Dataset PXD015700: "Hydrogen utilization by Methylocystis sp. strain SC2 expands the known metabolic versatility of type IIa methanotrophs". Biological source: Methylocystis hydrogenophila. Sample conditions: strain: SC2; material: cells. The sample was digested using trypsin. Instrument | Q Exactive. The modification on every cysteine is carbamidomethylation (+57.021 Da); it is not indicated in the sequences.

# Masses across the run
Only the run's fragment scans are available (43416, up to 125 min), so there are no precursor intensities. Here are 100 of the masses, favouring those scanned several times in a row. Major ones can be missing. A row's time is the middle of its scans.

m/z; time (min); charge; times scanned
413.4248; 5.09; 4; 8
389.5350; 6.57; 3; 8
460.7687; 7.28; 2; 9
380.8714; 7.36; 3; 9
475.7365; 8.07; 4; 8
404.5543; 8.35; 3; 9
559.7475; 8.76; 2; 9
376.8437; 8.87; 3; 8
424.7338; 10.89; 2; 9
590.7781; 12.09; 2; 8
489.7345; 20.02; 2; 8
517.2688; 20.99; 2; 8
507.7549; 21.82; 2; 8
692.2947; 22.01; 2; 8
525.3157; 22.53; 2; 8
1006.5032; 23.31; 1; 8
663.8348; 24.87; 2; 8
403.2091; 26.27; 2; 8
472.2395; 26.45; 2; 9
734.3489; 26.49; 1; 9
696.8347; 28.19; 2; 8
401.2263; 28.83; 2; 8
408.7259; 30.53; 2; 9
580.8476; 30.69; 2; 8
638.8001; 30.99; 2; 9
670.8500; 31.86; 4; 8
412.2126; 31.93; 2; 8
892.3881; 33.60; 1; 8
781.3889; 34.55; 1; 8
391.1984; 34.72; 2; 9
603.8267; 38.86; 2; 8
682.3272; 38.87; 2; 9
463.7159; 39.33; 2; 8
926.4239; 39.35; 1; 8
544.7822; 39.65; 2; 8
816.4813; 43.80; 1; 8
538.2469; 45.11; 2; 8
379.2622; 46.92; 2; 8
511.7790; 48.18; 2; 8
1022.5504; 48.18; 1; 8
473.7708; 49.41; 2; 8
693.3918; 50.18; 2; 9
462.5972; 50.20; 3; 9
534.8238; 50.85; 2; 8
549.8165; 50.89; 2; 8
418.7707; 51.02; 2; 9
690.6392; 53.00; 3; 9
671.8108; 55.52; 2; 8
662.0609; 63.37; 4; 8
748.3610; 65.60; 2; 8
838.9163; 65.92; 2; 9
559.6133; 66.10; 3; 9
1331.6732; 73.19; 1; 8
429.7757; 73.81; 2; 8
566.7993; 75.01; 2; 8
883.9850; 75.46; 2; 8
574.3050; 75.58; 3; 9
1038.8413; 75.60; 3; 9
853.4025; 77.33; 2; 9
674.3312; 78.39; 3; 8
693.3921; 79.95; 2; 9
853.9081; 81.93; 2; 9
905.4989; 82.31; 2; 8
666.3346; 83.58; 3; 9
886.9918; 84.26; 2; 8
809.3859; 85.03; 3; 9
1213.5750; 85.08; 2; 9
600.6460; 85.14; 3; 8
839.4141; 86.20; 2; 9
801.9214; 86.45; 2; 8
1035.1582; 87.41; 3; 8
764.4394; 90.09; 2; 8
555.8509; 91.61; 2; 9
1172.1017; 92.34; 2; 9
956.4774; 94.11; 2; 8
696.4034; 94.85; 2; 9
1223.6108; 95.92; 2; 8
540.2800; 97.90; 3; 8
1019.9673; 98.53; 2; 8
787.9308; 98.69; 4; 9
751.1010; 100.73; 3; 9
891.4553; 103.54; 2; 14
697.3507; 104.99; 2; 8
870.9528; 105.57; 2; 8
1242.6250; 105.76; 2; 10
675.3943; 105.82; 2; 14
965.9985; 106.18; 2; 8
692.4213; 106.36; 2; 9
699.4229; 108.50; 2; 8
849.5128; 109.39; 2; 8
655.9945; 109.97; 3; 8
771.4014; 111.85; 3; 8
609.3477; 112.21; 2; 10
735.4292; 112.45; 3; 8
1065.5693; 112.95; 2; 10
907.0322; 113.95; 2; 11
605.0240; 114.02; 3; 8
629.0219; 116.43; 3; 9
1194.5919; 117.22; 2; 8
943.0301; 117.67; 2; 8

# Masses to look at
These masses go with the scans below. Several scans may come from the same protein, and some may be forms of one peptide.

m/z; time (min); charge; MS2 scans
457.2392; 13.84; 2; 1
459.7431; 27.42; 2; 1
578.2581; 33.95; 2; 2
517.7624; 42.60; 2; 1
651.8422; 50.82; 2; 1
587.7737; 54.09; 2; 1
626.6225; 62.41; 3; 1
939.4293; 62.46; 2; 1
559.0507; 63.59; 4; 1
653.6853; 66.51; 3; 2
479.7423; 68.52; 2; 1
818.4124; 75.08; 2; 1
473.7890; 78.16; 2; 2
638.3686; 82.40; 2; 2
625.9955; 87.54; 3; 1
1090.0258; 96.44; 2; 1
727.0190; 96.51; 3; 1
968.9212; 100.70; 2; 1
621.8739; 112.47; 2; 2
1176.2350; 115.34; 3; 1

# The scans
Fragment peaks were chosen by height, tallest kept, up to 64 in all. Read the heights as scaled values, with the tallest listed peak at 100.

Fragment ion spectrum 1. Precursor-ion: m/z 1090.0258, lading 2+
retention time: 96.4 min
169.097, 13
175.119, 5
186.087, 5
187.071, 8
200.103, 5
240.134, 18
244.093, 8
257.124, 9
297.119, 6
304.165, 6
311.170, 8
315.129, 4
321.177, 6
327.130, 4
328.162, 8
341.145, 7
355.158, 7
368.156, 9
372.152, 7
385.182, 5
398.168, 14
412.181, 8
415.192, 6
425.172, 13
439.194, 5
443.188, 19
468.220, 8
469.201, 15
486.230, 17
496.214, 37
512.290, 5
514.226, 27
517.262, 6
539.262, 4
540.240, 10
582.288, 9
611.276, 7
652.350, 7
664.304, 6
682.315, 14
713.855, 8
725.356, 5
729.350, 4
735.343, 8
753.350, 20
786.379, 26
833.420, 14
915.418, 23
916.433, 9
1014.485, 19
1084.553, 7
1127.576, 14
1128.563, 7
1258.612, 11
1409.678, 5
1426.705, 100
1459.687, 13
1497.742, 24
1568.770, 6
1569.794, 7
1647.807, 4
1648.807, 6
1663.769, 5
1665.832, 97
Assigned peaks:
m/z 321.177: y3 +SSK
m/z 582.288: y5 +NF
m/z 729.350: y6 +F
m/z 786.379: y7 +G
m/z 915.418: y8 +E
m/z 1014.485: y9 +V
m/z 1127.576: y10 +L
m/z 1258.612: y11 +M
m/z 1426.705: y13 +PA
m/z 713.855: y13^2
m/z 1497.742: y14 +A
m/z 1568.770: y15 +A
m/z 1665.832: y16 +P
m/z 833.420: y16^2
m/z 200.103: b3 +AAG
m/z 443.188: b6 +EGG
m/z 514.226: b7 +A
m/z 611.276: b8 +P
m/z 682.315: b9 +A
m/z 753.350: b10 +A
m/z 1409.678: y13-NH3
m/z 1647.807: y16-H2O
m/z 1648.807: y16-NH3
m/z 368.156: b5-H2O
m/z 496.214: b7-H2O
m/z 664.304: b9-H2O
m/z 735.343: b10-H2O
m/z 415.192: a6
m/z 486.230: a7
m/z 725.356: a10
m/z 169.097: int(AP)
m/z 186.087: int(GGA)
m/z 187.071: int(GE)
m/z 240.134: int(APA)
m/z 244.093: int(GEG)
m/z 311.170: int(APAA)
m/z 315.129: int(AGEG)
m/z 512.290: int(PAMLV)
m/z 539.262: int(PAAPAM)
Candidate: AAGEGGAPAAPAMLVEGFNFSSK
Probability correct: 99%
From: TldD/PmbA family protein (F7D13_03925, A0ABX6EEI4, Methylocystis rosea)

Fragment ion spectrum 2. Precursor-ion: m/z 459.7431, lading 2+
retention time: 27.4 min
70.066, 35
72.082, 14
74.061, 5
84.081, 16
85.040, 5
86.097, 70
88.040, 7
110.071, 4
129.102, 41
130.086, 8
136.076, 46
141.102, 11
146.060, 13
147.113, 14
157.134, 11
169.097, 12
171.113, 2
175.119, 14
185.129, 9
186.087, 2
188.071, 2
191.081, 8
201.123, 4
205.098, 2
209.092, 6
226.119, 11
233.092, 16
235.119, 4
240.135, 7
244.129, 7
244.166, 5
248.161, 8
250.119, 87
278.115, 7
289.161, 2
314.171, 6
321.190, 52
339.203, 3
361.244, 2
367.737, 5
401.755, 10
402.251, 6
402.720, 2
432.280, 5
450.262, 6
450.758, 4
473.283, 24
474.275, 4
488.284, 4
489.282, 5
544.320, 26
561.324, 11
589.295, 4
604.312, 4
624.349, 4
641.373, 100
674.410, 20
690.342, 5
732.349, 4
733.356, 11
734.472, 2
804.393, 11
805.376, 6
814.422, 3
Assigned peaks:
m/z 175.119: y1 +R
m/z 289.161: y2 +N
m/z 473.283: y4 +AI
m/z 544.320: y5 +A
m/z 641.373: y6 +P
m/z 321.190: y6^2
m/z 402.720: y7^2 +Y
m/z 278.115: b2 +NY
m/z 624.349: y6-NH3
m/z 250.119: a2
m/z 141.102: int(PA-CO)
m/z 157.134: int(AI-CO)
m/z 169.097: int(PA)
m/z 185.129: int(AI)
m/z 240.135: int(PAA)
m/z 70.066: imm(P)
m/z 86.097: imm(L/I)
m/z 136.076: imm(Y)
Candidate: NYPAAINR
Probability correct: 99%
From: Outer membrane protein assembly factor BamD (bamD, A0A3G8M7Z3, Methylocystis rosea)

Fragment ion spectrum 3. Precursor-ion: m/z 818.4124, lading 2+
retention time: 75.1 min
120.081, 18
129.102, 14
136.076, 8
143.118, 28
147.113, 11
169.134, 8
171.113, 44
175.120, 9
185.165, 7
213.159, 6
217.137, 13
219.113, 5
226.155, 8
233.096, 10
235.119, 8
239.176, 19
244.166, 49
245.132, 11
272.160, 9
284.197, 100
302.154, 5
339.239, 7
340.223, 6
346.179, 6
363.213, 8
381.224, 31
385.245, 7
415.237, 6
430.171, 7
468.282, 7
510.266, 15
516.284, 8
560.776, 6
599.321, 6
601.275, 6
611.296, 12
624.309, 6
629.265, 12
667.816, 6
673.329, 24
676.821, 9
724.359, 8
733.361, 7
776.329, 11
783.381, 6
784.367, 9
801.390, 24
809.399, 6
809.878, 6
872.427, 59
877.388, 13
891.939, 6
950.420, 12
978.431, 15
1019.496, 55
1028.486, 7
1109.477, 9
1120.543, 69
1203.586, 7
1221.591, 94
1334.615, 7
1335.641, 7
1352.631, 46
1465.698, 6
Assigned peaks:
m/z 147.113: y1 +K
m/z 244.166: y2 +P
m/z 381.224: y3 +H
m/z 510.266: y4 +E
m/z 673.329: y5 +Y
m/z 801.390: y6 +Q
m/z 872.427: y7 +A
m/z 1019.496: y8 +F
m/z 1120.543: y9 +T
m/z 560.776: y9^2
m/z 1221.591: y10 +T
m/z 611.296: y10^2
m/z 1352.631: y11 +M
m/z 676.821: y11^2
m/z 733.361: y12^2 +L
m/z 171.113: b2 +GL
m/z 284.197: b3 +L
m/z 415.237: b4 +M
m/z 516.284: b5 +T
m/z 129.102: y1-H2O
m/z 226.155: y2-H2O
m/z 363.213: y3-H2O
m/z 783.381: y6-H2O
m/z 784.367: y6-NH3
m/z 1203.586: y10-H2O
m/z 1334.615: y11-H2O
m/z 667.816: y11-H2O^2
m/z 724.359: y12-H2O^2
m/z 599.321: b6-H2O
m/z 143.118: a2
m/z 217.137: int(LM-CO)
m/z 219.113: int(FA)
m/z 233.096: int(MT)
m/z 235.119: int(HP)
m/z 245.132: int(LM)
m/z 346.179: int(LMT)
m/z 430.171: int(YEH)
m/z 120.081: imm(F)
m/z 136.076: imm(Y)
Candidate: GLLMTTFAQYEHPK
Probability correct: 99%
From: Outer membrane protein assembly factor BamD (bamD, A0A3G8M7Z3, Methylocystis rosea)

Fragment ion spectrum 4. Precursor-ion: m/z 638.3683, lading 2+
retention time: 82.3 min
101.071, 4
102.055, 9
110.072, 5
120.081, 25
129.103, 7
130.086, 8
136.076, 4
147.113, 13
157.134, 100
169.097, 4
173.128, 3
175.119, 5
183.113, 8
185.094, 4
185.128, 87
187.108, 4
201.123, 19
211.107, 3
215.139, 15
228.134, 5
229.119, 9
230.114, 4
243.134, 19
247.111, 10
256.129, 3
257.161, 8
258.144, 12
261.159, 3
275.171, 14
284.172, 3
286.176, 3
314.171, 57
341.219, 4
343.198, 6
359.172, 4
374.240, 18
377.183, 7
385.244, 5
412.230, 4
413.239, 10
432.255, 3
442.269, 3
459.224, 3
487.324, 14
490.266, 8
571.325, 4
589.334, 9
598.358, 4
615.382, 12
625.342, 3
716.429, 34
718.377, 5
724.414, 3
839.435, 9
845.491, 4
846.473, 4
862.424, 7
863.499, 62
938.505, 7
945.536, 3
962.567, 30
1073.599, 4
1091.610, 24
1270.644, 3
Assigned peaks:
m/z 147.113: y1 +K
m/z 275.171: y2 +Q
m/z 374.240: y3 +V
m/z 487.324: y4 +L
m/z 615.382: y5 +Q
m/z 716.429: y6 +T
m/z 863.499: y7 +F
m/z 432.255: y7^2
m/z 962.567: y8 +V
m/z 1091.610: y9 +E
m/z 185.128: b2 +AL
m/z 314.171: b3 +E
m/z 413.239: b4 +V
m/z 129.103: y1-H2O
m/z 130.086: y1-NH3
m/z 257.161: y2-H2O
m/z 258.144: y2-NH3
m/z 598.358: y5-NH3
m/z 845.491: y7-H2O
m/z 846.473: y7-NH3
m/z 945.536: y8-NH3
m/z 1073.599: y9-H2O
m/z 157.134: a2
m/z 286.176: a3
m/z 385.244: a4
m/z 201.123: int(EV-CO)
m/z 211.107: int(EV-H2O)
m/z 215.139: int(LE-CO)
m/z 228.134: int(VQ)
m/z 229.119: int(EV)
m/z 230.114: int(TQ)
m/z 243.134: int(LE)
m/z 341.219: int(QLV)
m/z 343.198: int(TQL)
m/z 359.172: int(FTQ-H2O)
m/z 377.183: int(FTQ)
m/z 442.269: int(TQLV)
m/z 490.266: int(FTQL)
m/z 101.071: imm(Q)
m/z 102.055: imm(E)
m/z 120.081: imm(F)
Candidate: ALEVFTQLVQK
Probability correct: 99%
From: Outer membrane protein assembly factor BamD (bamD, A0A3G8M7Z3, Methylocystis rosea)

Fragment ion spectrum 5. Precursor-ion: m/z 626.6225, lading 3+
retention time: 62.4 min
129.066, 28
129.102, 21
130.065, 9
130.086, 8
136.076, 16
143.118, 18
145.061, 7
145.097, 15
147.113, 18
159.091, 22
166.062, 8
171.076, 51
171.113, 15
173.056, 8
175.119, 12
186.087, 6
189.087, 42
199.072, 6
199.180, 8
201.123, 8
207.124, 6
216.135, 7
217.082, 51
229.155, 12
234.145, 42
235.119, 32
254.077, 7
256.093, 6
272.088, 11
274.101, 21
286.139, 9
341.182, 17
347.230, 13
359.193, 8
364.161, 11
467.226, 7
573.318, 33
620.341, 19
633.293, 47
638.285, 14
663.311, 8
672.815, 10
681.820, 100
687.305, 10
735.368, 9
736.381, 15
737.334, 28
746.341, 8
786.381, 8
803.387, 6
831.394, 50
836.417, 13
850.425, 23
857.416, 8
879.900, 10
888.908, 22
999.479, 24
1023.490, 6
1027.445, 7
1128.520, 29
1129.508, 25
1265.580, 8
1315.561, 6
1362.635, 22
Assigned peaks:
m/z 147.113: y1 +K
m/z 234.145: y2 +S
m/z 347.230: y3 +L
m/z 620.341: y5 +SW
m/z 735.368: y6 +D
m/z 836.417: y7 +T
m/z 999.479: y8 +Y
m/z 1128.520: y9 +E
m/z 1265.580: y10 +H
m/z 633.293: y10^2
m/z 1362.635: y11 +P
m/z 681.820: y11^2
m/z 746.341: y12^2 +E
m/z 831.394: y14^2 +GL
m/z 888.908: y15^2 +D
m/z 217.082: b2 +TD
m/z 274.101: b3 +G
m/z 129.102: y1-H2O
m/z 130.086: y1-NH3
m/z 216.135: y2-H2O
m/z 672.815: y11-H2O^2
m/z 737.334: y12-H2O^2
m/z 879.900: y15-H2O^2
m/z 199.072: b2-H2O
m/z 256.093: b3-H2O
m/z 189.087: a2
m/z 143.118: int(GL-CO)
m/z 145.061: int(DG-CO)
m/z 171.113: int(GL)
m/z 173.056: int(DG)
m/z 201.123: int(LS)
m/z 207.124: int(PH-CO)
m/z 235.119: int(PH)
m/z 286.139: int(DGL)
m/z 364.161: int(EPH)
m/z 136.076: imm(Y)
m/z 159.091: imm(W)
Candidate: TDGLEPHEYTDSWLSK
Probability correct: 99%
From: Outer membrane protein assembly factor BamD (bamD, A0A3G8M7Z3, Methylocystis rosea)

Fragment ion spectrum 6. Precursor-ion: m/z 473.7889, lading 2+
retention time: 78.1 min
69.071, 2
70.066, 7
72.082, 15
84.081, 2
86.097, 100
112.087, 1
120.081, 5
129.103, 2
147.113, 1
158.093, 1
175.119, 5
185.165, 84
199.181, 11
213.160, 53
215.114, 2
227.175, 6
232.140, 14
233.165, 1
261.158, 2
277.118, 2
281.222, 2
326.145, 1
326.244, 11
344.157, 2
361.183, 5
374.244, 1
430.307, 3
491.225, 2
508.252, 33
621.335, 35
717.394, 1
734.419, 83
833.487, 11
Assigned peaks:
m/z 175.119: y1 +R
m/z 232.140: y2 +G
m/z 361.183: y3 +E
m/z 508.252: y4 +F
m/z 621.335: y5 +L
m/z 734.419: y6 +L
m/z 833.487: y7 +V
m/z 213.160: b2 +IV
m/z 326.244: b3 +L
m/z 158.093: y1-NH3
m/z 215.114: y2-NH3
m/z 344.157: y3-NH3
m/z 491.225: y4-NH3
m/z 717.394: y6-NH3
m/z 185.165: a2
m/z 199.181: int(LL-CO)
m/z 227.175: int(LL)
m/z 233.165: int(LF-CO)
m/z 261.158: int(LF)
m/z 277.118: int(FE)
m/z 374.244: int(LLF)
m/z 72.082: imm(V)
m/z 86.097: imm(L/I)
m/z 112.087: imm(R-NH3)
m/z 120.081: imm(F)
Candidate: IVLLFEGR
Probability correct: 99%
From: ADP/GDP-polyphosphate phosphotransferase (ppk2, A0A3G8M4B0, Methylocystis rosea)

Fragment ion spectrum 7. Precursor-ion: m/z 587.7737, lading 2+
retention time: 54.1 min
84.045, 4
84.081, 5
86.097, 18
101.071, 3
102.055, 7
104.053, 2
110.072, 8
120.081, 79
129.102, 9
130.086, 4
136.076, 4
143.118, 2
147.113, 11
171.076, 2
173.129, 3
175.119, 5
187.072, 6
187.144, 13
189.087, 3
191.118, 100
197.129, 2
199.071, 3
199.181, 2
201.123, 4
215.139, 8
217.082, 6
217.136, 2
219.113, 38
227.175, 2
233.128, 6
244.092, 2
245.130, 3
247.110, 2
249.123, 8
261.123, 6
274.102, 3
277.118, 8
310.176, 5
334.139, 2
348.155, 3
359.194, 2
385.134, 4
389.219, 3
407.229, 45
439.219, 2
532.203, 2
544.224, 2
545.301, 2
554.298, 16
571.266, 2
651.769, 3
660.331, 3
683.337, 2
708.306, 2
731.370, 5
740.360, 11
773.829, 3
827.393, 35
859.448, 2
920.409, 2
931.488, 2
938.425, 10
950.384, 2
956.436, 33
Assigned peaks:
m/z 147.113: y1 +K
m/z 310.176: y2 +Y
m/z 407.229: y3 +P
m/z 554.298: y4 +F
m/z 683.337: y5 +E
m/z 740.360: y6 +G
m/z 827.393: y7 +S
m/z 956.436: y8 +E
m/z 219.113: b2 +AF
m/z 348.155: b3 +E
m/z 129.102: y1-H2O
m/z 130.086: y1-NH3
m/z 389.219: y3-H2O
m/z 938.425: y8-H2O
m/z 191.118: a2
m/z 187.072: int(GE)
m/z 189.087: int(ES-CO)
m/z 199.071: int(ES-H2O)
m/z 217.082: int(ES)
m/z 233.128: int(PY-CO)
m/z 245.130: int(FP)
m/z 249.123: int(FE-CO)
m/z 261.123: int(PY)
m/z 274.102: int(ESG)
m/z 277.118: int(FE)
m/z 334.139: int(GEF)
m/z 84.045: imm(E-H2O)
m/z 84.081: imm(K-NH3)
m/z 102.055: imm(E)
m/z 120.081: imm(F)
m/z 136.076: imm(Y)
Candidate: AFESGEFPYK
Probability correct: 99%
From: ADP/GDP-polyphosphate phosphotransferase (ppk2, A0A3G8M4B0, Methylocystis rosea)

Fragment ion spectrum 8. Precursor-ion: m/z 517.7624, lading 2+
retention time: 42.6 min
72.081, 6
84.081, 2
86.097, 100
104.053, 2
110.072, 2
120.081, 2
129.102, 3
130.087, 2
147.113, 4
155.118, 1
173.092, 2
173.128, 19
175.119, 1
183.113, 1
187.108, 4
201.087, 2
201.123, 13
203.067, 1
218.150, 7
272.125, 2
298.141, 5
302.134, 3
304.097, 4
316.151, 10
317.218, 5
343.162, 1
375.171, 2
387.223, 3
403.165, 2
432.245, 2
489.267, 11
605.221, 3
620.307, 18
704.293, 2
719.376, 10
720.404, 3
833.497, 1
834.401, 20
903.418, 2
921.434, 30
Assigned peaks:
m/z 147.113: y1 +K
m/z 218.150: y2 +A
m/z 317.218: y3 +V
m/z 432.245: y4 +D
m/z 489.267: y5 +G
m/z 620.307: y6 +M
m/z 719.376: y7 +V
m/z 834.401: y8 +D
m/z 921.434: y9 +S
m/z 201.123: b2 +IS
m/z 316.151: b3 +D
m/z 129.102: y1-H2O
m/z 130.087: y1-NH3
m/z 903.418: y9-H2O
m/z 183.113: b2-H2O
m/z 298.141: b3-H2O
m/z 173.128: a2
m/z 203.067: int(SD)
m/z 272.125: int(GDV)
m/z 302.134: int(SDV)
m/z 304.097: int(MGD)
m/z 343.162: int(GDVA)
m/z 403.165: int(DVMG)
m/z 72.081: imm(V)
m/z 84.081: imm(K-NH3)
m/z 86.097: imm(L/I)
m/z 104.053: imm(M)
Candidate: ISDVMGDVAK
Probability correct: 99%
From: Sec-independent protein translocase protein TatA (tatA, A0A9W6GVE8, Methylocystis echinoides)

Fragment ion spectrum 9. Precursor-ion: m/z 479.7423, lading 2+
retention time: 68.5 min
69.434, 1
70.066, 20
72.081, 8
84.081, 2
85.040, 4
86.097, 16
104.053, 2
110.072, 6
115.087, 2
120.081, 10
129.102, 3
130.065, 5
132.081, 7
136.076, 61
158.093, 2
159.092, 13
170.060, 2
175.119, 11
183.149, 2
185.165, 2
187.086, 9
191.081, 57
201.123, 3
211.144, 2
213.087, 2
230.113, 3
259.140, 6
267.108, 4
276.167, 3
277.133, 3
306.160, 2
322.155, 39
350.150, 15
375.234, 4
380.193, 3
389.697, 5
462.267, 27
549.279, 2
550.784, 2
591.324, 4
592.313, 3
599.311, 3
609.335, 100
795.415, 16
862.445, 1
Assigned peaks:
m/z 175.119: y1 +R
m/z 276.167: y2 +T
m/z 375.234: y3 +V
m/z 462.267: y4 +S
m/z 609.335: y5 +F
m/z 795.415: y6 +W
m/z 350.150: b2 +YW
m/z 158.093: y1-NH3
m/z 259.140: y2-NH3
m/z 591.324: y5-H2O
m/z 592.313: y5-NH3
m/z 389.697: y6-NH3^2
m/z 322.155: a2
m/z 201.123: int(VT)
m/z 72.081: imm(V)
m/z 120.081: imm(F)
m/z 136.076: imm(Y)
m/z 159.092: imm(W)
Candidate: YWFSVTR
Probability correct: 99%
From: ADP/GDP-polyphosphate phosphotransferase (ppk2, A0A3G8M4B0, Methylocystis rosea)

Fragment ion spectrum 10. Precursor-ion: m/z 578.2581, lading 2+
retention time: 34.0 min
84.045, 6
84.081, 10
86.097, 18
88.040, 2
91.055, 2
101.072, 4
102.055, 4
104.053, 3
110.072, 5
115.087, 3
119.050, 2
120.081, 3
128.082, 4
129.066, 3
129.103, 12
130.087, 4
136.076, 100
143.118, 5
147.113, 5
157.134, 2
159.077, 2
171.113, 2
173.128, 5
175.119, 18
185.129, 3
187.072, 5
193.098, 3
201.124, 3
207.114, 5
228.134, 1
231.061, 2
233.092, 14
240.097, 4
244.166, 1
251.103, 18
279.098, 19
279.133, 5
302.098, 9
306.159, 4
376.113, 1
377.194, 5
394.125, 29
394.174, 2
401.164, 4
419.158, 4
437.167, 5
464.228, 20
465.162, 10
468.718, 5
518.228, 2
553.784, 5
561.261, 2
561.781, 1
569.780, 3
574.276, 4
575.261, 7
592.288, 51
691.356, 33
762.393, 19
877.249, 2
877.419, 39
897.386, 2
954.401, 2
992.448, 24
Assigned peaks:
m/z 175.119: y1 +R
m/z 306.159: y2 +M
m/z 377.194: y3 +A
m/z 464.228: y4 +S
m/z 592.288: y5 +Q
m/z 691.356: y6 +V
m/z 762.393: y7 +A
m/z 877.419: y8 +D
m/z 992.448: y9 +D
m/z 279.098: b2 +YD
m/z 394.125: b3 +D
m/z 465.162: b4 +A
m/z 574.276: y5-H2O
m/z 575.261: y5-NH3
m/z 376.113: b3-H2O
m/z 251.103: a2
m/z 437.167: a4
m/z 143.118: int(AV-CO)
m/z 159.077: int(SA)
m/z 171.113: int(AV)
m/z 187.072: int(DA)
m/z 228.134: int(VQ)
m/z 231.061: int(DD)
m/z 302.098: int(DDA)
m/z 401.164: int(DDAV)
m/z 84.045: imm(Q-NH3)
m/z 88.040: imm(D)
m/z 101.072: imm(Q)
m/z 104.053: imm(M)
m/z 136.076: imm(Y)
Candidate: YDDAVQSAMR
Probability correct: 99%
From: Outer membrane protein assembly factor BamD (bamD, A0A3G8M7Z3, Methylocystis rosea)

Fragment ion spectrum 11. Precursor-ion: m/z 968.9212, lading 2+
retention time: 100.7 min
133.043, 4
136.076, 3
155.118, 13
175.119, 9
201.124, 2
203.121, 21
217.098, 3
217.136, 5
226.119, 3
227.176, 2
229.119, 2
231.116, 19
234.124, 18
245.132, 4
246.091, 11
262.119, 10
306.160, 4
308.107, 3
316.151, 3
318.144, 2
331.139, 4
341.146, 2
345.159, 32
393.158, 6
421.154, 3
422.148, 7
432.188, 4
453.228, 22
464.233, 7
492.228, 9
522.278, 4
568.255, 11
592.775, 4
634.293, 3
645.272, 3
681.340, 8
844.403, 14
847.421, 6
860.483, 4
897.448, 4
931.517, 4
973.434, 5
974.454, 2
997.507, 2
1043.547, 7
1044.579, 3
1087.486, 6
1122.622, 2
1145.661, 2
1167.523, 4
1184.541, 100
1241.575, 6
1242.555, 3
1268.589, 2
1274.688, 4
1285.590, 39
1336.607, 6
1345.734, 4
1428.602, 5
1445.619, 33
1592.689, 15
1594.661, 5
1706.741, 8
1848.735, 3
Assigned peaks:
m/z 175.119: y1 +R
m/z 306.160: y2 +M
m/z 453.228: y3 +F
m/z 568.255: y4 +D
m/z 681.340: y5 +L
m/z 844.403: y6 +Y
m/z 1087.486: y8 +NE
m/z 1184.541: y9 +P
m/z 592.775: y9^2
m/z 1285.590: y10 +T
m/z 1445.619: y11 +C
m/z 1592.689: y12 +F
m/z 1706.741: y13 +N
m/z 231.116: b2 +VM
m/z 345.159: b3 +N
m/z 492.228: b4 +F
m/z 1167.523: y9-NH3
m/z 634.293: y10-H2O^2
m/z 1428.602: y11-NH3
m/z 203.121: a2
m/z 464.233: a4
m/z 201.124: int(LD-CO)
m/z 229.119: int(LD)
m/z 234.124: int(NF-CO)
m/z 246.091: int(MN)
m/z 262.119: int(NF)
m/z 308.107: int(FC)
m/z 341.146: int(PNE)
m/z 393.158: int(MNF)
m/z 422.148: int(NFC)
m/z 133.043: imm(C(cam))
m/z 136.076: imm(Y)
Candidate: VMNFCTPNEYLDFMR
Probability correct: 99%
From: ADP/GDP-polyphosphate phosphotransferase (ppk2, A0A3G8M4B0, Methylocystis rosea)

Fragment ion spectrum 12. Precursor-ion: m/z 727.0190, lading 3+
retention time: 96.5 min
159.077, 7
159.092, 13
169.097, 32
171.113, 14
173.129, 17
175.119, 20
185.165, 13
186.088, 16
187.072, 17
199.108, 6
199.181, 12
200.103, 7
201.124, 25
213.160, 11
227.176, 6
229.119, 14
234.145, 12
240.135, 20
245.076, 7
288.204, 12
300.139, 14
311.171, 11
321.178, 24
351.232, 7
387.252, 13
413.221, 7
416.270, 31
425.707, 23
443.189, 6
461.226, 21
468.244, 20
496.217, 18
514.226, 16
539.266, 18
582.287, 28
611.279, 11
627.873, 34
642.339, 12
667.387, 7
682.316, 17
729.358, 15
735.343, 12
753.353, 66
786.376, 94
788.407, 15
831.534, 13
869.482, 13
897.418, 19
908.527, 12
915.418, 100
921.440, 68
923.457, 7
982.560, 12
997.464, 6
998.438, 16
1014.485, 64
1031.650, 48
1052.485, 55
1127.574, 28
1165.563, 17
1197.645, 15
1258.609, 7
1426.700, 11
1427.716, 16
Same neutral mass as scan 1, at another charge and at about the same time. Shared peaks include that scan's y5, y6, y7, y8, y9, y10, y11 and y13.
Assigned peaks:
m/z 234.145: y2 +SK
m/z 321.178: y3 +S
m/z 468.244: y4 +F
m/z 582.287: y5 +N
m/z 729.358: y6 +F
m/z 786.376: y7 +G
m/z 915.418: y8 +E
m/z 1014.485: y9 +V
m/z 1127.574: y10 +L
m/z 1258.609: y11 +M
m/z 1426.700: y13 +PA
m/z 200.103: b3 +AAG
m/z 443.189: b6 +EGG
m/z 514.226: b7 +A
m/z 611.279: b8 +P
m/z 682.316: b9 +A
m/z 753.353: b10 +A
m/z 921.440: b12 +PA
m/z 1052.485: b13 +M
m/z 1165.563: b14 +L
m/z 897.418: y8-H2O
m/z 997.464: y9-NH3
m/z 496.217: b7-H2O
m/z 735.343: b10-H2O
m/z 159.077: int(GE-CO)
m/z 169.097: int(AP)
m/z 185.165: int(LV-CO)
m/z 186.088: int(GGA)
m/z 187.072: int(GE)
m/z 201.124: int(VE-CO)
m/z 213.160: int(LV)
m/z 229.119: int(VE)
m/z 240.135: int(APA)
m/z 300.139: int(PAM)
m/z 311.171: int(APAA)
m/z 413.221: int(PAML)
m/z 539.266: int(PAAPAM)
Candidate: AAGEGGAPAAPAMLVEGFNFSSK
Probability correct: 99%
From: TldD/PmbA family protein (F7D13_03925, A0ABX6EEI4, Methylocystis rosea)

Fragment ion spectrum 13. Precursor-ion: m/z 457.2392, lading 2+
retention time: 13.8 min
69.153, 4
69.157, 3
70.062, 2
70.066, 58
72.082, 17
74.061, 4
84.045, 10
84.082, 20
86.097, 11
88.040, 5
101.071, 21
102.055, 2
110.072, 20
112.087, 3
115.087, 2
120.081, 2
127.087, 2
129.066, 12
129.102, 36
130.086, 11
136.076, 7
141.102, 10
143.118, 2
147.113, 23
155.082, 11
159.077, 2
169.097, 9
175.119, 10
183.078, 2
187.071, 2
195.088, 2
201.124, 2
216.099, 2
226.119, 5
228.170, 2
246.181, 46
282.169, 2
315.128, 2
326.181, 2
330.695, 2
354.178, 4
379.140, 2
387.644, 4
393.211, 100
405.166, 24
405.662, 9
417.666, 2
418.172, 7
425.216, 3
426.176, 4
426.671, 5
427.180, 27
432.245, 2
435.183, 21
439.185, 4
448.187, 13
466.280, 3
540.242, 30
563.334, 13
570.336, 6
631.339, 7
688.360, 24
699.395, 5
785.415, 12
Assigned peaks:
m/z 147.113: y1 +K
m/z 246.181: y2 +V
m/z 432.245: y4 +AD
m/z 631.339: y6 +AQ
m/z 688.360: y7 +G
m/z 785.415: y8 +P
m/z 393.211: y8^2
m/z 129.066: b2 +GA
m/z 226.119: b3 +P
m/z 354.178: b5 +GA
m/z 129.102: y1-H2O
m/z 130.086: y1-NH3
m/z 228.170: y2-H2O
m/z 101.071: a2
m/z 326.181: a5
m/z 127.087: int(PG-CO)
m/z 141.102: int(AP-CO)
m/z 155.082: int(PG)
m/z 159.077: int(AD-CO)
m/z 169.097: int(AP)
m/z 187.071: int(AD)
m/z 315.128: int(QAD)
m/z 425.216: int(PGAQA)
m/z 540.242: int(PGAQAD)
m/z 70.066: imm(P)
m/z 72.082: imm(V)
m/z 84.045: imm(Q-NH3)
m/z 84.082: imm(K-NH3)
m/z 88.040: imm(D)
Candidate: GAPGAQADVK
Probability correct: 99%
From: Enoyl-CoA hydratase/isomerase family protein (F7D13_12820, A0ABX6EJF8, Methylocystis rosea)

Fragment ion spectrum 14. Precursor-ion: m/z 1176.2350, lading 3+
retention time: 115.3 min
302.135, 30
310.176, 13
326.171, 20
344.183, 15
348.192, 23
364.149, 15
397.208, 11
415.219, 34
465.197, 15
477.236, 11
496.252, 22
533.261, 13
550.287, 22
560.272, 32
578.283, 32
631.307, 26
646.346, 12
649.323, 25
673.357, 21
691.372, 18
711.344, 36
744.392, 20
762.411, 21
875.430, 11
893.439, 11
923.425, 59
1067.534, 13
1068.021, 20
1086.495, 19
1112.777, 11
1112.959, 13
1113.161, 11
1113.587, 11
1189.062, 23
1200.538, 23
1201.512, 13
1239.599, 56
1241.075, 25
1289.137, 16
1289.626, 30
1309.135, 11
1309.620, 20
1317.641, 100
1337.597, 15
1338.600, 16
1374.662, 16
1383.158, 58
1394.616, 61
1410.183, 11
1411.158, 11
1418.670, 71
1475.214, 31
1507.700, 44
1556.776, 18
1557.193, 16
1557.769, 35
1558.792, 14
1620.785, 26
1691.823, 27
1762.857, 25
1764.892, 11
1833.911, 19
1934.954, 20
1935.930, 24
Assigned peaks:
m/z 310.176: y2 +YK
m/z 496.252: y3 +W
m/z 711.344: y5 +SQ
m/z 923.425: y7 +PD
m/z 1086.495: y8 +Y
m/z 1200.538: y9 +N
m/z 1337.597: y10 +H
m/z 1394.616: y11 +G
m/z 1507.700: y12 +L
m/z 1620.785: y13 +I
m/z 1691.823: y14 +A
m/z 1762.857: y15 +A
m/z 1833.911: y16 +A
m/z 1934.954: y17 +T
m/z 1067.534: y19^2 +AQ
m/z 1189.062: y21^2 +NE
m/z 1239.599: y22^2 +T
m/z 1289.137: y23^2 +V
m/z 1317.641: y24^2 +G
m/z 1383.158: y25^2 +M
m/z 1418.670: y26^2 +A
m/z 1475.214: y27^2 +L
m/z 1556.776: y28^2 +Y
m/z 344.183: b3 +LTE
m/z 415.219: b4 +A
m/z 578.283: b5 +Y
m/z 691.372: b6 +L
m/z 762.411: b7 +A
m/z 893.439: b8 +M
m/z 1309.135: y24-NH3^2
m/z 1374.662: y25-NH3^2
m/z 1410.183: y26-NH3^2
m/z 326.171: b3-H2O
m/z 397.208: b4-H2O
m/z 560.272: b5-H2O
m/z 673.357: b6-H2O
m/z 744.392: b7-H2O
m/z 875.430: b8-H2O
m/z 550.287: a5
m/z 302.135: int(TEA)
m/z 348.192: int(AYL)
m/z 364.149: int(EAY)
m/z 465.197: int(TEAY)
m/z 477.236: int(EAYL)
m/z 1338.600: y10 isotope
Candidate: LTEAYLAMGVTNEAQTAAAILGHNYPDSQWYK
Probability correct: 99%
From: Outer membrane protein assembly factor BamD (bamD, A0A3G8M7Z3, Methylocystis rosea)

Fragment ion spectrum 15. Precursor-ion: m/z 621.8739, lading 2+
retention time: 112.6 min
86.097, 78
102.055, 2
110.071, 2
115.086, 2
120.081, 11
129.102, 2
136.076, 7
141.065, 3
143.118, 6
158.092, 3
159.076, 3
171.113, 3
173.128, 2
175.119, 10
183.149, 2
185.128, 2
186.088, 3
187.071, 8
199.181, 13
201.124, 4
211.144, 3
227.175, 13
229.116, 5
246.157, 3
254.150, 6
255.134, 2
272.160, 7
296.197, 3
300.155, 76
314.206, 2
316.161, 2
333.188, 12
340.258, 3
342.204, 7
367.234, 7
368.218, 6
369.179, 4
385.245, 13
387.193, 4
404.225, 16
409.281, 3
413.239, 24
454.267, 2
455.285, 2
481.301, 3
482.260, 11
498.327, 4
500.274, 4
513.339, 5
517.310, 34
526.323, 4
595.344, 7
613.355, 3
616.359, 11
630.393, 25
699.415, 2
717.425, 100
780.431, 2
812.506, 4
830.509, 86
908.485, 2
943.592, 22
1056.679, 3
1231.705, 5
Assigned peaks:
m/z 175.119: y1 +R
m/z 246.157: y2 +A
m/z 333.188: y3 +S
m/z 404.225: y4 +A
m/z 517.310: y5 +I
m/z 630.393: y6 +I
m/z 717.425: y7 +S
m/z 830.509: y8 +L
m/z 943.592: y9 +L
m/z 1056.679: y10 +L
m/z 187.071: b2 +AD
m/z 300.155: b3 +L
m/z 413.239: b4 +L
m/z 526.323: b5 +L
m/z 613.355: b6 +S
m/z 158.092: y1-NH3
m/z 316.161: y3-NH3
m/z 699.415: y7-H2O
m/z 812.506: y8-H2O
m/z 595.344: b6-H2O
m/z 159.076: a2
m/z 272.160: a3
m/z 385.245: a4
m/z 498.327: a5
m/z 173.128: int(LS-CO)
m/z 185.128: int(IA)
m/z 199.181: int(LL-CO)
m/z 201.124: int(LS)
m/z 227.175: int(LL)
m/z 229.116: int(DL)
m/z 296.197: int(LLS-H2O)
m/z 314.206: int(LLS)
m/z 340.258: int(LLL)
m/z 342.204: int(DLL)
m/z 455.285: int(DLLL)
m/z 86.097: imm(L/I)
Candidate: ADLLLSIIASAR
Probability correct: 99%
From: TldD/PmbA family protein (EHO51_03080, A0A3G8M3W2, Methylocystis rosea)

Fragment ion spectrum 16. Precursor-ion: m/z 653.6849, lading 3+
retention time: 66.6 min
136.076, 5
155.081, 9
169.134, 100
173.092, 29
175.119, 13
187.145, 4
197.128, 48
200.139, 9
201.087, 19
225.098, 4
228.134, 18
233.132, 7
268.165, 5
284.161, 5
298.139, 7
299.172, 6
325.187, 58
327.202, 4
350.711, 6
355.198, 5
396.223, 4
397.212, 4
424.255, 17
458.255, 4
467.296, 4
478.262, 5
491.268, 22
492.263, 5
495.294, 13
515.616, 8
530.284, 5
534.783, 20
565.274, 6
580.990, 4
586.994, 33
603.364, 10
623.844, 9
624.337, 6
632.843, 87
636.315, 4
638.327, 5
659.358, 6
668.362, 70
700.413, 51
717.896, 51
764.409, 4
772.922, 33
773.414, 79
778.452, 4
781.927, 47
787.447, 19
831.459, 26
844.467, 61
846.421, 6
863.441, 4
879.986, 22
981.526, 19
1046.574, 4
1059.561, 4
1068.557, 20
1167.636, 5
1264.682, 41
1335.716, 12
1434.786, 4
Assigned peaks:
m/z 175.119: y1 +R
m/z 603.364: y5
m/z 700.413: y6 +P
m/z 350.711: y6^2
m/z 787.447: y7 +S
m/z 844.467: y8 +G
m/z 981.526: y9 +H
m/z 491.268: y9^2
m/z 1068.557: y10 +S
m/z 534.783: y10^2
m/z 1167.636: y11 +V
m/z 1264.682: y12 +P
m/z 632.843: y12^2
m/z 1335.716: y13 +A
m/z 668.362: y13^2
m/z 1434.786: y14 +V
m/z 717.896: y14^2
m/z 781.927: y15^2 +Q
m/z 831.459: y16^2 +V
m/z 879.986: y17^2 +P
m/z 586.994: y17^3
m/z 201.087: b2 +AE
m/z 298.139: b3 +P
m/z 397.212: b4 +V
m/z 624.337: b6 +QV
m/z 623.844: y12-H2O^2
m/z 659.358: y13-H2O^2
m/z 772.922: y15-H2O^2
m/z 773.414: y15-NH3^2
m/z 173.092: a2
m/z 169.134: int(PV-CO)
m/z 197.128: int(PV)
m/z 200.139: int(VQ-CO)
m/z 225.098: int(SH)
m/z 228.134: int(VQ)
m/z 268.165: int(VAP)
m/z 284.161: int(PVS)
m/z 299.172: int(QVA)
m/z 325.187: int(PVQ)
m/z 327.202: int(VQV)
m/z 355.198: int(APVS)
m/z 396.223: int(QVAP)
m/z 424.255: int(PVQV)
m/z 495.294: int(PVQVA)
m/z 565.274: int(PVSHGS)
Candidate: AEPVQVAPVSHGSPPALFR
Probability correct: 99%
From: TldD/PmbA family protein (EHO51_03080, A0A3G8M3W2, Methylocystis rosea)

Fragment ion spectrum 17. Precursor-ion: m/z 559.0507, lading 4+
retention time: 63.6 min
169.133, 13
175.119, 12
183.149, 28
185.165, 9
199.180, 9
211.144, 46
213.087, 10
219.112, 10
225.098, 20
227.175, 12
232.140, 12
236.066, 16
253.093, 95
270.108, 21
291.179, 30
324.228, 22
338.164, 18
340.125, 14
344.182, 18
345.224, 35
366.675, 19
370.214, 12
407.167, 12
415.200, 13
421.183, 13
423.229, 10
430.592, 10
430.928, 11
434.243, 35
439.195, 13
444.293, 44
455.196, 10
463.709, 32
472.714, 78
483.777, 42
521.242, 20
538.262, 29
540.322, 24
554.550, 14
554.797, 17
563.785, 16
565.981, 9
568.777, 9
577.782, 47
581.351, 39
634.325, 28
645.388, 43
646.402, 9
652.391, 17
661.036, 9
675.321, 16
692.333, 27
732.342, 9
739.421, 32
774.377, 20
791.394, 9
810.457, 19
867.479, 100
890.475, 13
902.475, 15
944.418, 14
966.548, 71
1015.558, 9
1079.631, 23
Assigned peaks:
m/z 175.119: y1 +R
m/z 232.140: y2 +G
m/z 345.224: y3 +I
m/z 444.293: y4 +V
m/z 581.351: y5 +H
m/z 291.179: y5^2
m/z 652.391: y6 +A
m/z 739.421: y7 +S
m/z 370.214: y7^2
m/z 810.457: y8 +A
m/z 867.479: y9 +G
m/z 434.243: y9^2
m/z 966.548: y10 +V
m/z 483.777: y10^2
m/z 1079.631: y11 +I
m/z 540.322: y11^2
m/z 645.388: y13^2 +PL
m/z 430.592: y13^3
m/z 565.981: y17^3
m/z 661.036: y20^3 +SVV
m/z 253.093: b2 +DH
m/z 340.125: b3 +S
m/z 439.195: b4 +V
m/z 538.262: b5 +V
m/z 675.321: b6 +H
m/z 338.164: b6^2
m/z 732.342: b7 +G
m/z 366.675: b7^2
m/z 415.200: b8^2 +P
m/z 944.418: b9 +D
m/z 472.714: b9^2
m/z 521.242: b10^2 +P
m/z 577.782: b11^2 +L
m/z 634.325: b12^2 +I
m/z 421.183: b4-H2O
m/z 463.709: b9-H2O^2
m/z 568.777: b11-H2O^2
m/z 225.098: a2
m/z 554.550: precursor-H2O^4
m/z 554.797: precursor-NH3^4
m/z 183.149: int(PL-CO)
m/z 199.180: int(LI-CO)
m/z 211.144: int(PL)
m/z 213.087: int(PD)
m/z 227.175: int(LI)
m/z 270.108: int(GPD)
m/z 324.228: int(PLI)
m/z 407.167: int(HGPD)
m/z 430.928: y13^3 isotope
Candidate: DHSVVHGPDPLIVGASAHVIGR
Probability correct: 99%
From: ADP/GDP-polyphosphate phosphotransferase (ppk2, A0A3G8M4B0, Methylocystis rosea)

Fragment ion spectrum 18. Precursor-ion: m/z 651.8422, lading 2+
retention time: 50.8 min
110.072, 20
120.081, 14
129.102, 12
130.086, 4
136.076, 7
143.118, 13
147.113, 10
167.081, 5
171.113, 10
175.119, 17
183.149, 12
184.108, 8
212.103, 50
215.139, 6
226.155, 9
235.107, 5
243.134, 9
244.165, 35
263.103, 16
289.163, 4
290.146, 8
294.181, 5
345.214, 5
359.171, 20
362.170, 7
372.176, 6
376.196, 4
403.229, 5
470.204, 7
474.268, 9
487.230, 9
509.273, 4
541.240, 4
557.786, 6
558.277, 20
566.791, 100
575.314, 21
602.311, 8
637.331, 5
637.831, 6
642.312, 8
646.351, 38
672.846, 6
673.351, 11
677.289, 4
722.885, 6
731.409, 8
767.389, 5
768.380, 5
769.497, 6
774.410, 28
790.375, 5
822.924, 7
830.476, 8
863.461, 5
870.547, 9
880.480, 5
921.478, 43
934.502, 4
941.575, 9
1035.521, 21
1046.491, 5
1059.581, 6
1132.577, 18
Assigned peaks:
m/z 175.119: y1 +R
m/z 290.146: y2 +D
m/z 403.229: y3 +I
m/z 474.268: y4 +A
m/z 575.314: y5 +T
m/z 646.351: y6 +A
m/z 774.410: y7 +Q
m/z 921.478: y8 +F
m/z 1035.521: y9 +N
m/z 1132.577: y10 +P
m/z 566.791: y10^2
m/z 602.311: y11^2 +A
m/z 171.113: b2 +VA
m/z 557.786: y10-H2O^2
m/z 558.277: y10-NH3^2
m/z 143.118: a2
m/z 184.108: int(PN-CO)
m/z 212.103: int(PN)
m/z 359.171: int(PNF)
m/z 487.230: int(PNFQ)
m/z 120.081: imm(F)
Candidate: VAPNFQATAIDR
Probability correct: 99%
From: TldD/PmbA family protein (EHO51_03080, A0A3G8M3W2, Methylocystis rosea)

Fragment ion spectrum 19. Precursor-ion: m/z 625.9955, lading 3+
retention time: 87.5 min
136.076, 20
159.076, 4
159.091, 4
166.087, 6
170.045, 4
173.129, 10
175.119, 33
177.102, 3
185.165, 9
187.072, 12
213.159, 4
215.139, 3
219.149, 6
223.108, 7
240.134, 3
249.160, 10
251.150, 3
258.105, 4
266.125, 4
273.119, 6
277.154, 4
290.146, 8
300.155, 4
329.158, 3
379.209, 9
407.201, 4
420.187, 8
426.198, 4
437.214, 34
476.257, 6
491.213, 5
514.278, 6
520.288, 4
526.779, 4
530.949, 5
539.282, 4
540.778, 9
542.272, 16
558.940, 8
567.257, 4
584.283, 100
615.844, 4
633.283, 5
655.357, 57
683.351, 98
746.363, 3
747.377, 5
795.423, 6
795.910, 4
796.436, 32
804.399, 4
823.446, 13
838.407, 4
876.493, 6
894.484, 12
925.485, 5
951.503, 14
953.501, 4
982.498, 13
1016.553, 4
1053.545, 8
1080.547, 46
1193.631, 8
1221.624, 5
Assigned peaks:
m/z 175.119: y1 +R
m/z 290.146: y2 +D
m/z 437.214: y3 +F
m/z 584.283: y4 +F
m/z 683.351: y5 +V
m/z 796.436: y6 +I
m/z 925.485: y7 +E
m/z 982.498: y8 +G
m/z 1053.545: y9 +A
m/z 1221.624: y11 +PA
m/z 277.154: b2 +YI
m/z 542.272: b4 +QH
m/z 655.357: b5 +L
m/z 823.446: b7 +PA
m/z 894.484: b8 +A
m/z 951.503: b9 +G
m/z 476.257: b9^2
m/z 1080.547: b10 +E
m/z 540.778: b10^2
m/z 1193.631: b11 +I
m/z 273.119: y2-NH3
m/z 420.187: y3-NH3
m/z 567.257: y4-NH3
m/z 249.160: a2
m/z 514.278: a4
m/z 159.076: int(GE-CO)
m/z 185.165: int(IV-CO)
m/z 187.072: int(GE)
m/z 213.159: int(IV)
m/z 240.134: int(PAA)
m/z 251.150: int(HL)
m/z 266.125: int(QH)
m/z 300.155: int(GEI)
m/z 379.209: int(IQH)
m/z 426.198: int(PAAGE)
m/z 539.282: int(PAAGEI)
m/z 136.076: imm(Y)
Candidate: YIQHLPAAGEIVFFDR
Probability correct: 99%
From: ADP/GDP-polyphosphate phosphotransferase (ppk2, A0A3G8M4B0, Methylocystis rosea)

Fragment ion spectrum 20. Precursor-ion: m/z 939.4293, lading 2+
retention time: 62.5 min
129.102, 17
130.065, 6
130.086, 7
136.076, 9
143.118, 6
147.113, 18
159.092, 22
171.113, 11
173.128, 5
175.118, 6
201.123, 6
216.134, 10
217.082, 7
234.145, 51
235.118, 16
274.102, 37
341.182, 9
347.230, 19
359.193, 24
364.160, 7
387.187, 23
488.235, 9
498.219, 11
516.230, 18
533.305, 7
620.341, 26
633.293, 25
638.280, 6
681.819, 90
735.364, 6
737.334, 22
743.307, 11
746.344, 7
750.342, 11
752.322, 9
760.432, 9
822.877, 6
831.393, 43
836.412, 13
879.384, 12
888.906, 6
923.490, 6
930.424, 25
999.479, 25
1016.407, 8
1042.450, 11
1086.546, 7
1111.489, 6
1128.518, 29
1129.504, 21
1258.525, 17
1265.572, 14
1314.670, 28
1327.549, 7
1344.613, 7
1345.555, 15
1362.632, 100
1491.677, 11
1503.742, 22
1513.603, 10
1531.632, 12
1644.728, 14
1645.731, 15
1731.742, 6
Same neutral mass as scan 5, in a different charge state and at about the same time. Recurring here: scan 5's y9, y10, y10^2, y11, y11^2, y12^2, y14^2 and y15^2.
Assigned peaks:
m/z 147.113: y1 +K
m/z 234.145: y2 +S
m/z 347.230: y3 +L
m/z 533.305: y4 +W
m/z 620.341: y5 +S
m/z 735.364: y6 +D
m/z 836.412: y7 +T
m/z 999.479: y8 +Y
m/z 1128.518: y9 +E
m/z 1265.572: y10 +H
m/z 633.293: y10^2
m/z 1362.632: y11 +P
m/z 681.819: y11^2
m/z 1491.677: y12 +E
m/z 746.344: y12^2
m/z 831.393: y14^2 +GL
m/z 888.906: y15^2 +D
m/z 217.082: b2 +TD
m/z 274.102: b3 +G
m/z 387.187: b4 +L
m/z 516.230: b5 +E
m/z 750.342: b7 +PH
m/z 879.384: b8 +E
m/z 1042.450: b9 +Y
m/z 1258.525: b11 +TD
m/z 1345.555: b12 +S
m/z 1531.632: b13 +W
m/z 1644.728: b14 +L
m/z 1731.742: b15 +S
m/z 129.102: y1-H2O
m/z 130.086: y1-NH3
m/z 216.134: y2-H2O
m/z 1111.489: y9-NH3
m/z 1344.613: y11-H2O
m/z 737.334: y12-H2O^2
m/z 498.219: b5-H2O
m/z 1327.549: b12-H2O
m/z 359.193: a4
m/z 488.235: a5
m/z 930.424: precursor-H2O^2
m/z 143.118: int(GL-CO)
m/z 171.113: int(GL)
m/z 173.128: int(LS-CO)
m/z 201.123: int(LS)
m/z 235.118: int(PH)
m/z 364.160: int(EPH)
m/z 136.076: imm(Y)
m/z 159.092: imm(W)
m/z 1645.731: b14 isotope
Candidate: TDGLEPHEYTDSWLSK
Probability correct: 99%
From: Outer membrane protein assembly factor BamD (bamD, A0A3G8M7Z3, Methylocystis rosea)

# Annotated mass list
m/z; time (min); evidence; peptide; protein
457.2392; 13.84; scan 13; GAPGAQADVK; Enoyl-CoA hydratase/isomerase family protein (A0ABX6EJF8)
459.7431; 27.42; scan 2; NYPAAINR; bamD
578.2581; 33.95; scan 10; YDDAVQSAMR; bamD
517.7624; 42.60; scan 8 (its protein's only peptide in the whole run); ISDVMGDVAK; tatA (rests on one peptide)
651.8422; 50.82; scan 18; VAPNFQATAIDR; TldD/PmbA family protein (A0A3G8M3W2)
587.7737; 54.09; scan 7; AFESGEFPYK; ppk2
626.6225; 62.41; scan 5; TDGLEPHEYTDSWLSK; bamD
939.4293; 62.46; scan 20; TDGLEPHEYTDSWLSK; bamD
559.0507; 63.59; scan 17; DHSVVHGPDPLIVGASAHVIGR; ppk2
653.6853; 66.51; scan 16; AEPVQVAPVSHGSPPALFR; TldD/PmbA family protein (A0A3G8M3W2)
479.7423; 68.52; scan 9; YWFSVTR; ppk2
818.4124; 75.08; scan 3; GLLMTTFAQYEHPK; bamD
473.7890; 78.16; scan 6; IVLLFEGR; ppk2
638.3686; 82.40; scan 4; ALEVFTQLVQK; bamD
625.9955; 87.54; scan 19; YIQHLPAAGEIVFFDR; ppk2
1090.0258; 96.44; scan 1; AAGEGGAPAAPAMLVEGFNFSSK; TldD/PmbA family protein (A0ABX6EEI4)
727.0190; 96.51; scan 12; AAGEGGAPAAPAMLVEGFNFSSK; TldD/PmbA family protein (A0ABX6EEI4)
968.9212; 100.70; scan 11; VMNFCTPNEYLDFMR; ppk2
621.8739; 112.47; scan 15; ADLLLSIIASAR; TldD/PmbA family protein (A0A3G8M3W2)
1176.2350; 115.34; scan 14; LTEAYLAMGVTNEAQTAAAILGHNYPDSQWYK; bamD

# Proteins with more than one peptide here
- Scans 2, 3, 4, 5, 10, 14 and 20: 6 peptides of Outer membrane protein assembly factor BamD (bamD, A0A3G8M7Z3, Methylocystis rosea). These scans cover residues 95-118, 157-167, 204-211, 232-263 and 271-286 of its 299 residues.
- Scans 6, 7, 9, 11, 17 and 19: 6 peptides of ADP/GDP-polyphosphate phosphotransferase (ppk2, A0A3G8M4B0, Methylocystis rosea). These scans cover residues 56-65, 98-105, 147-162, 173-187, 206-212 and 293-314 of its 335 residues.
- Scans 15, 16 and 18: 3 peptides of TldD/PmbA family protein (EHO51_03080, A0A3G8M3W2, Methylocystis rosea). These scans cover residues 151-162, 197-208 and 483-501 of its 512 residues.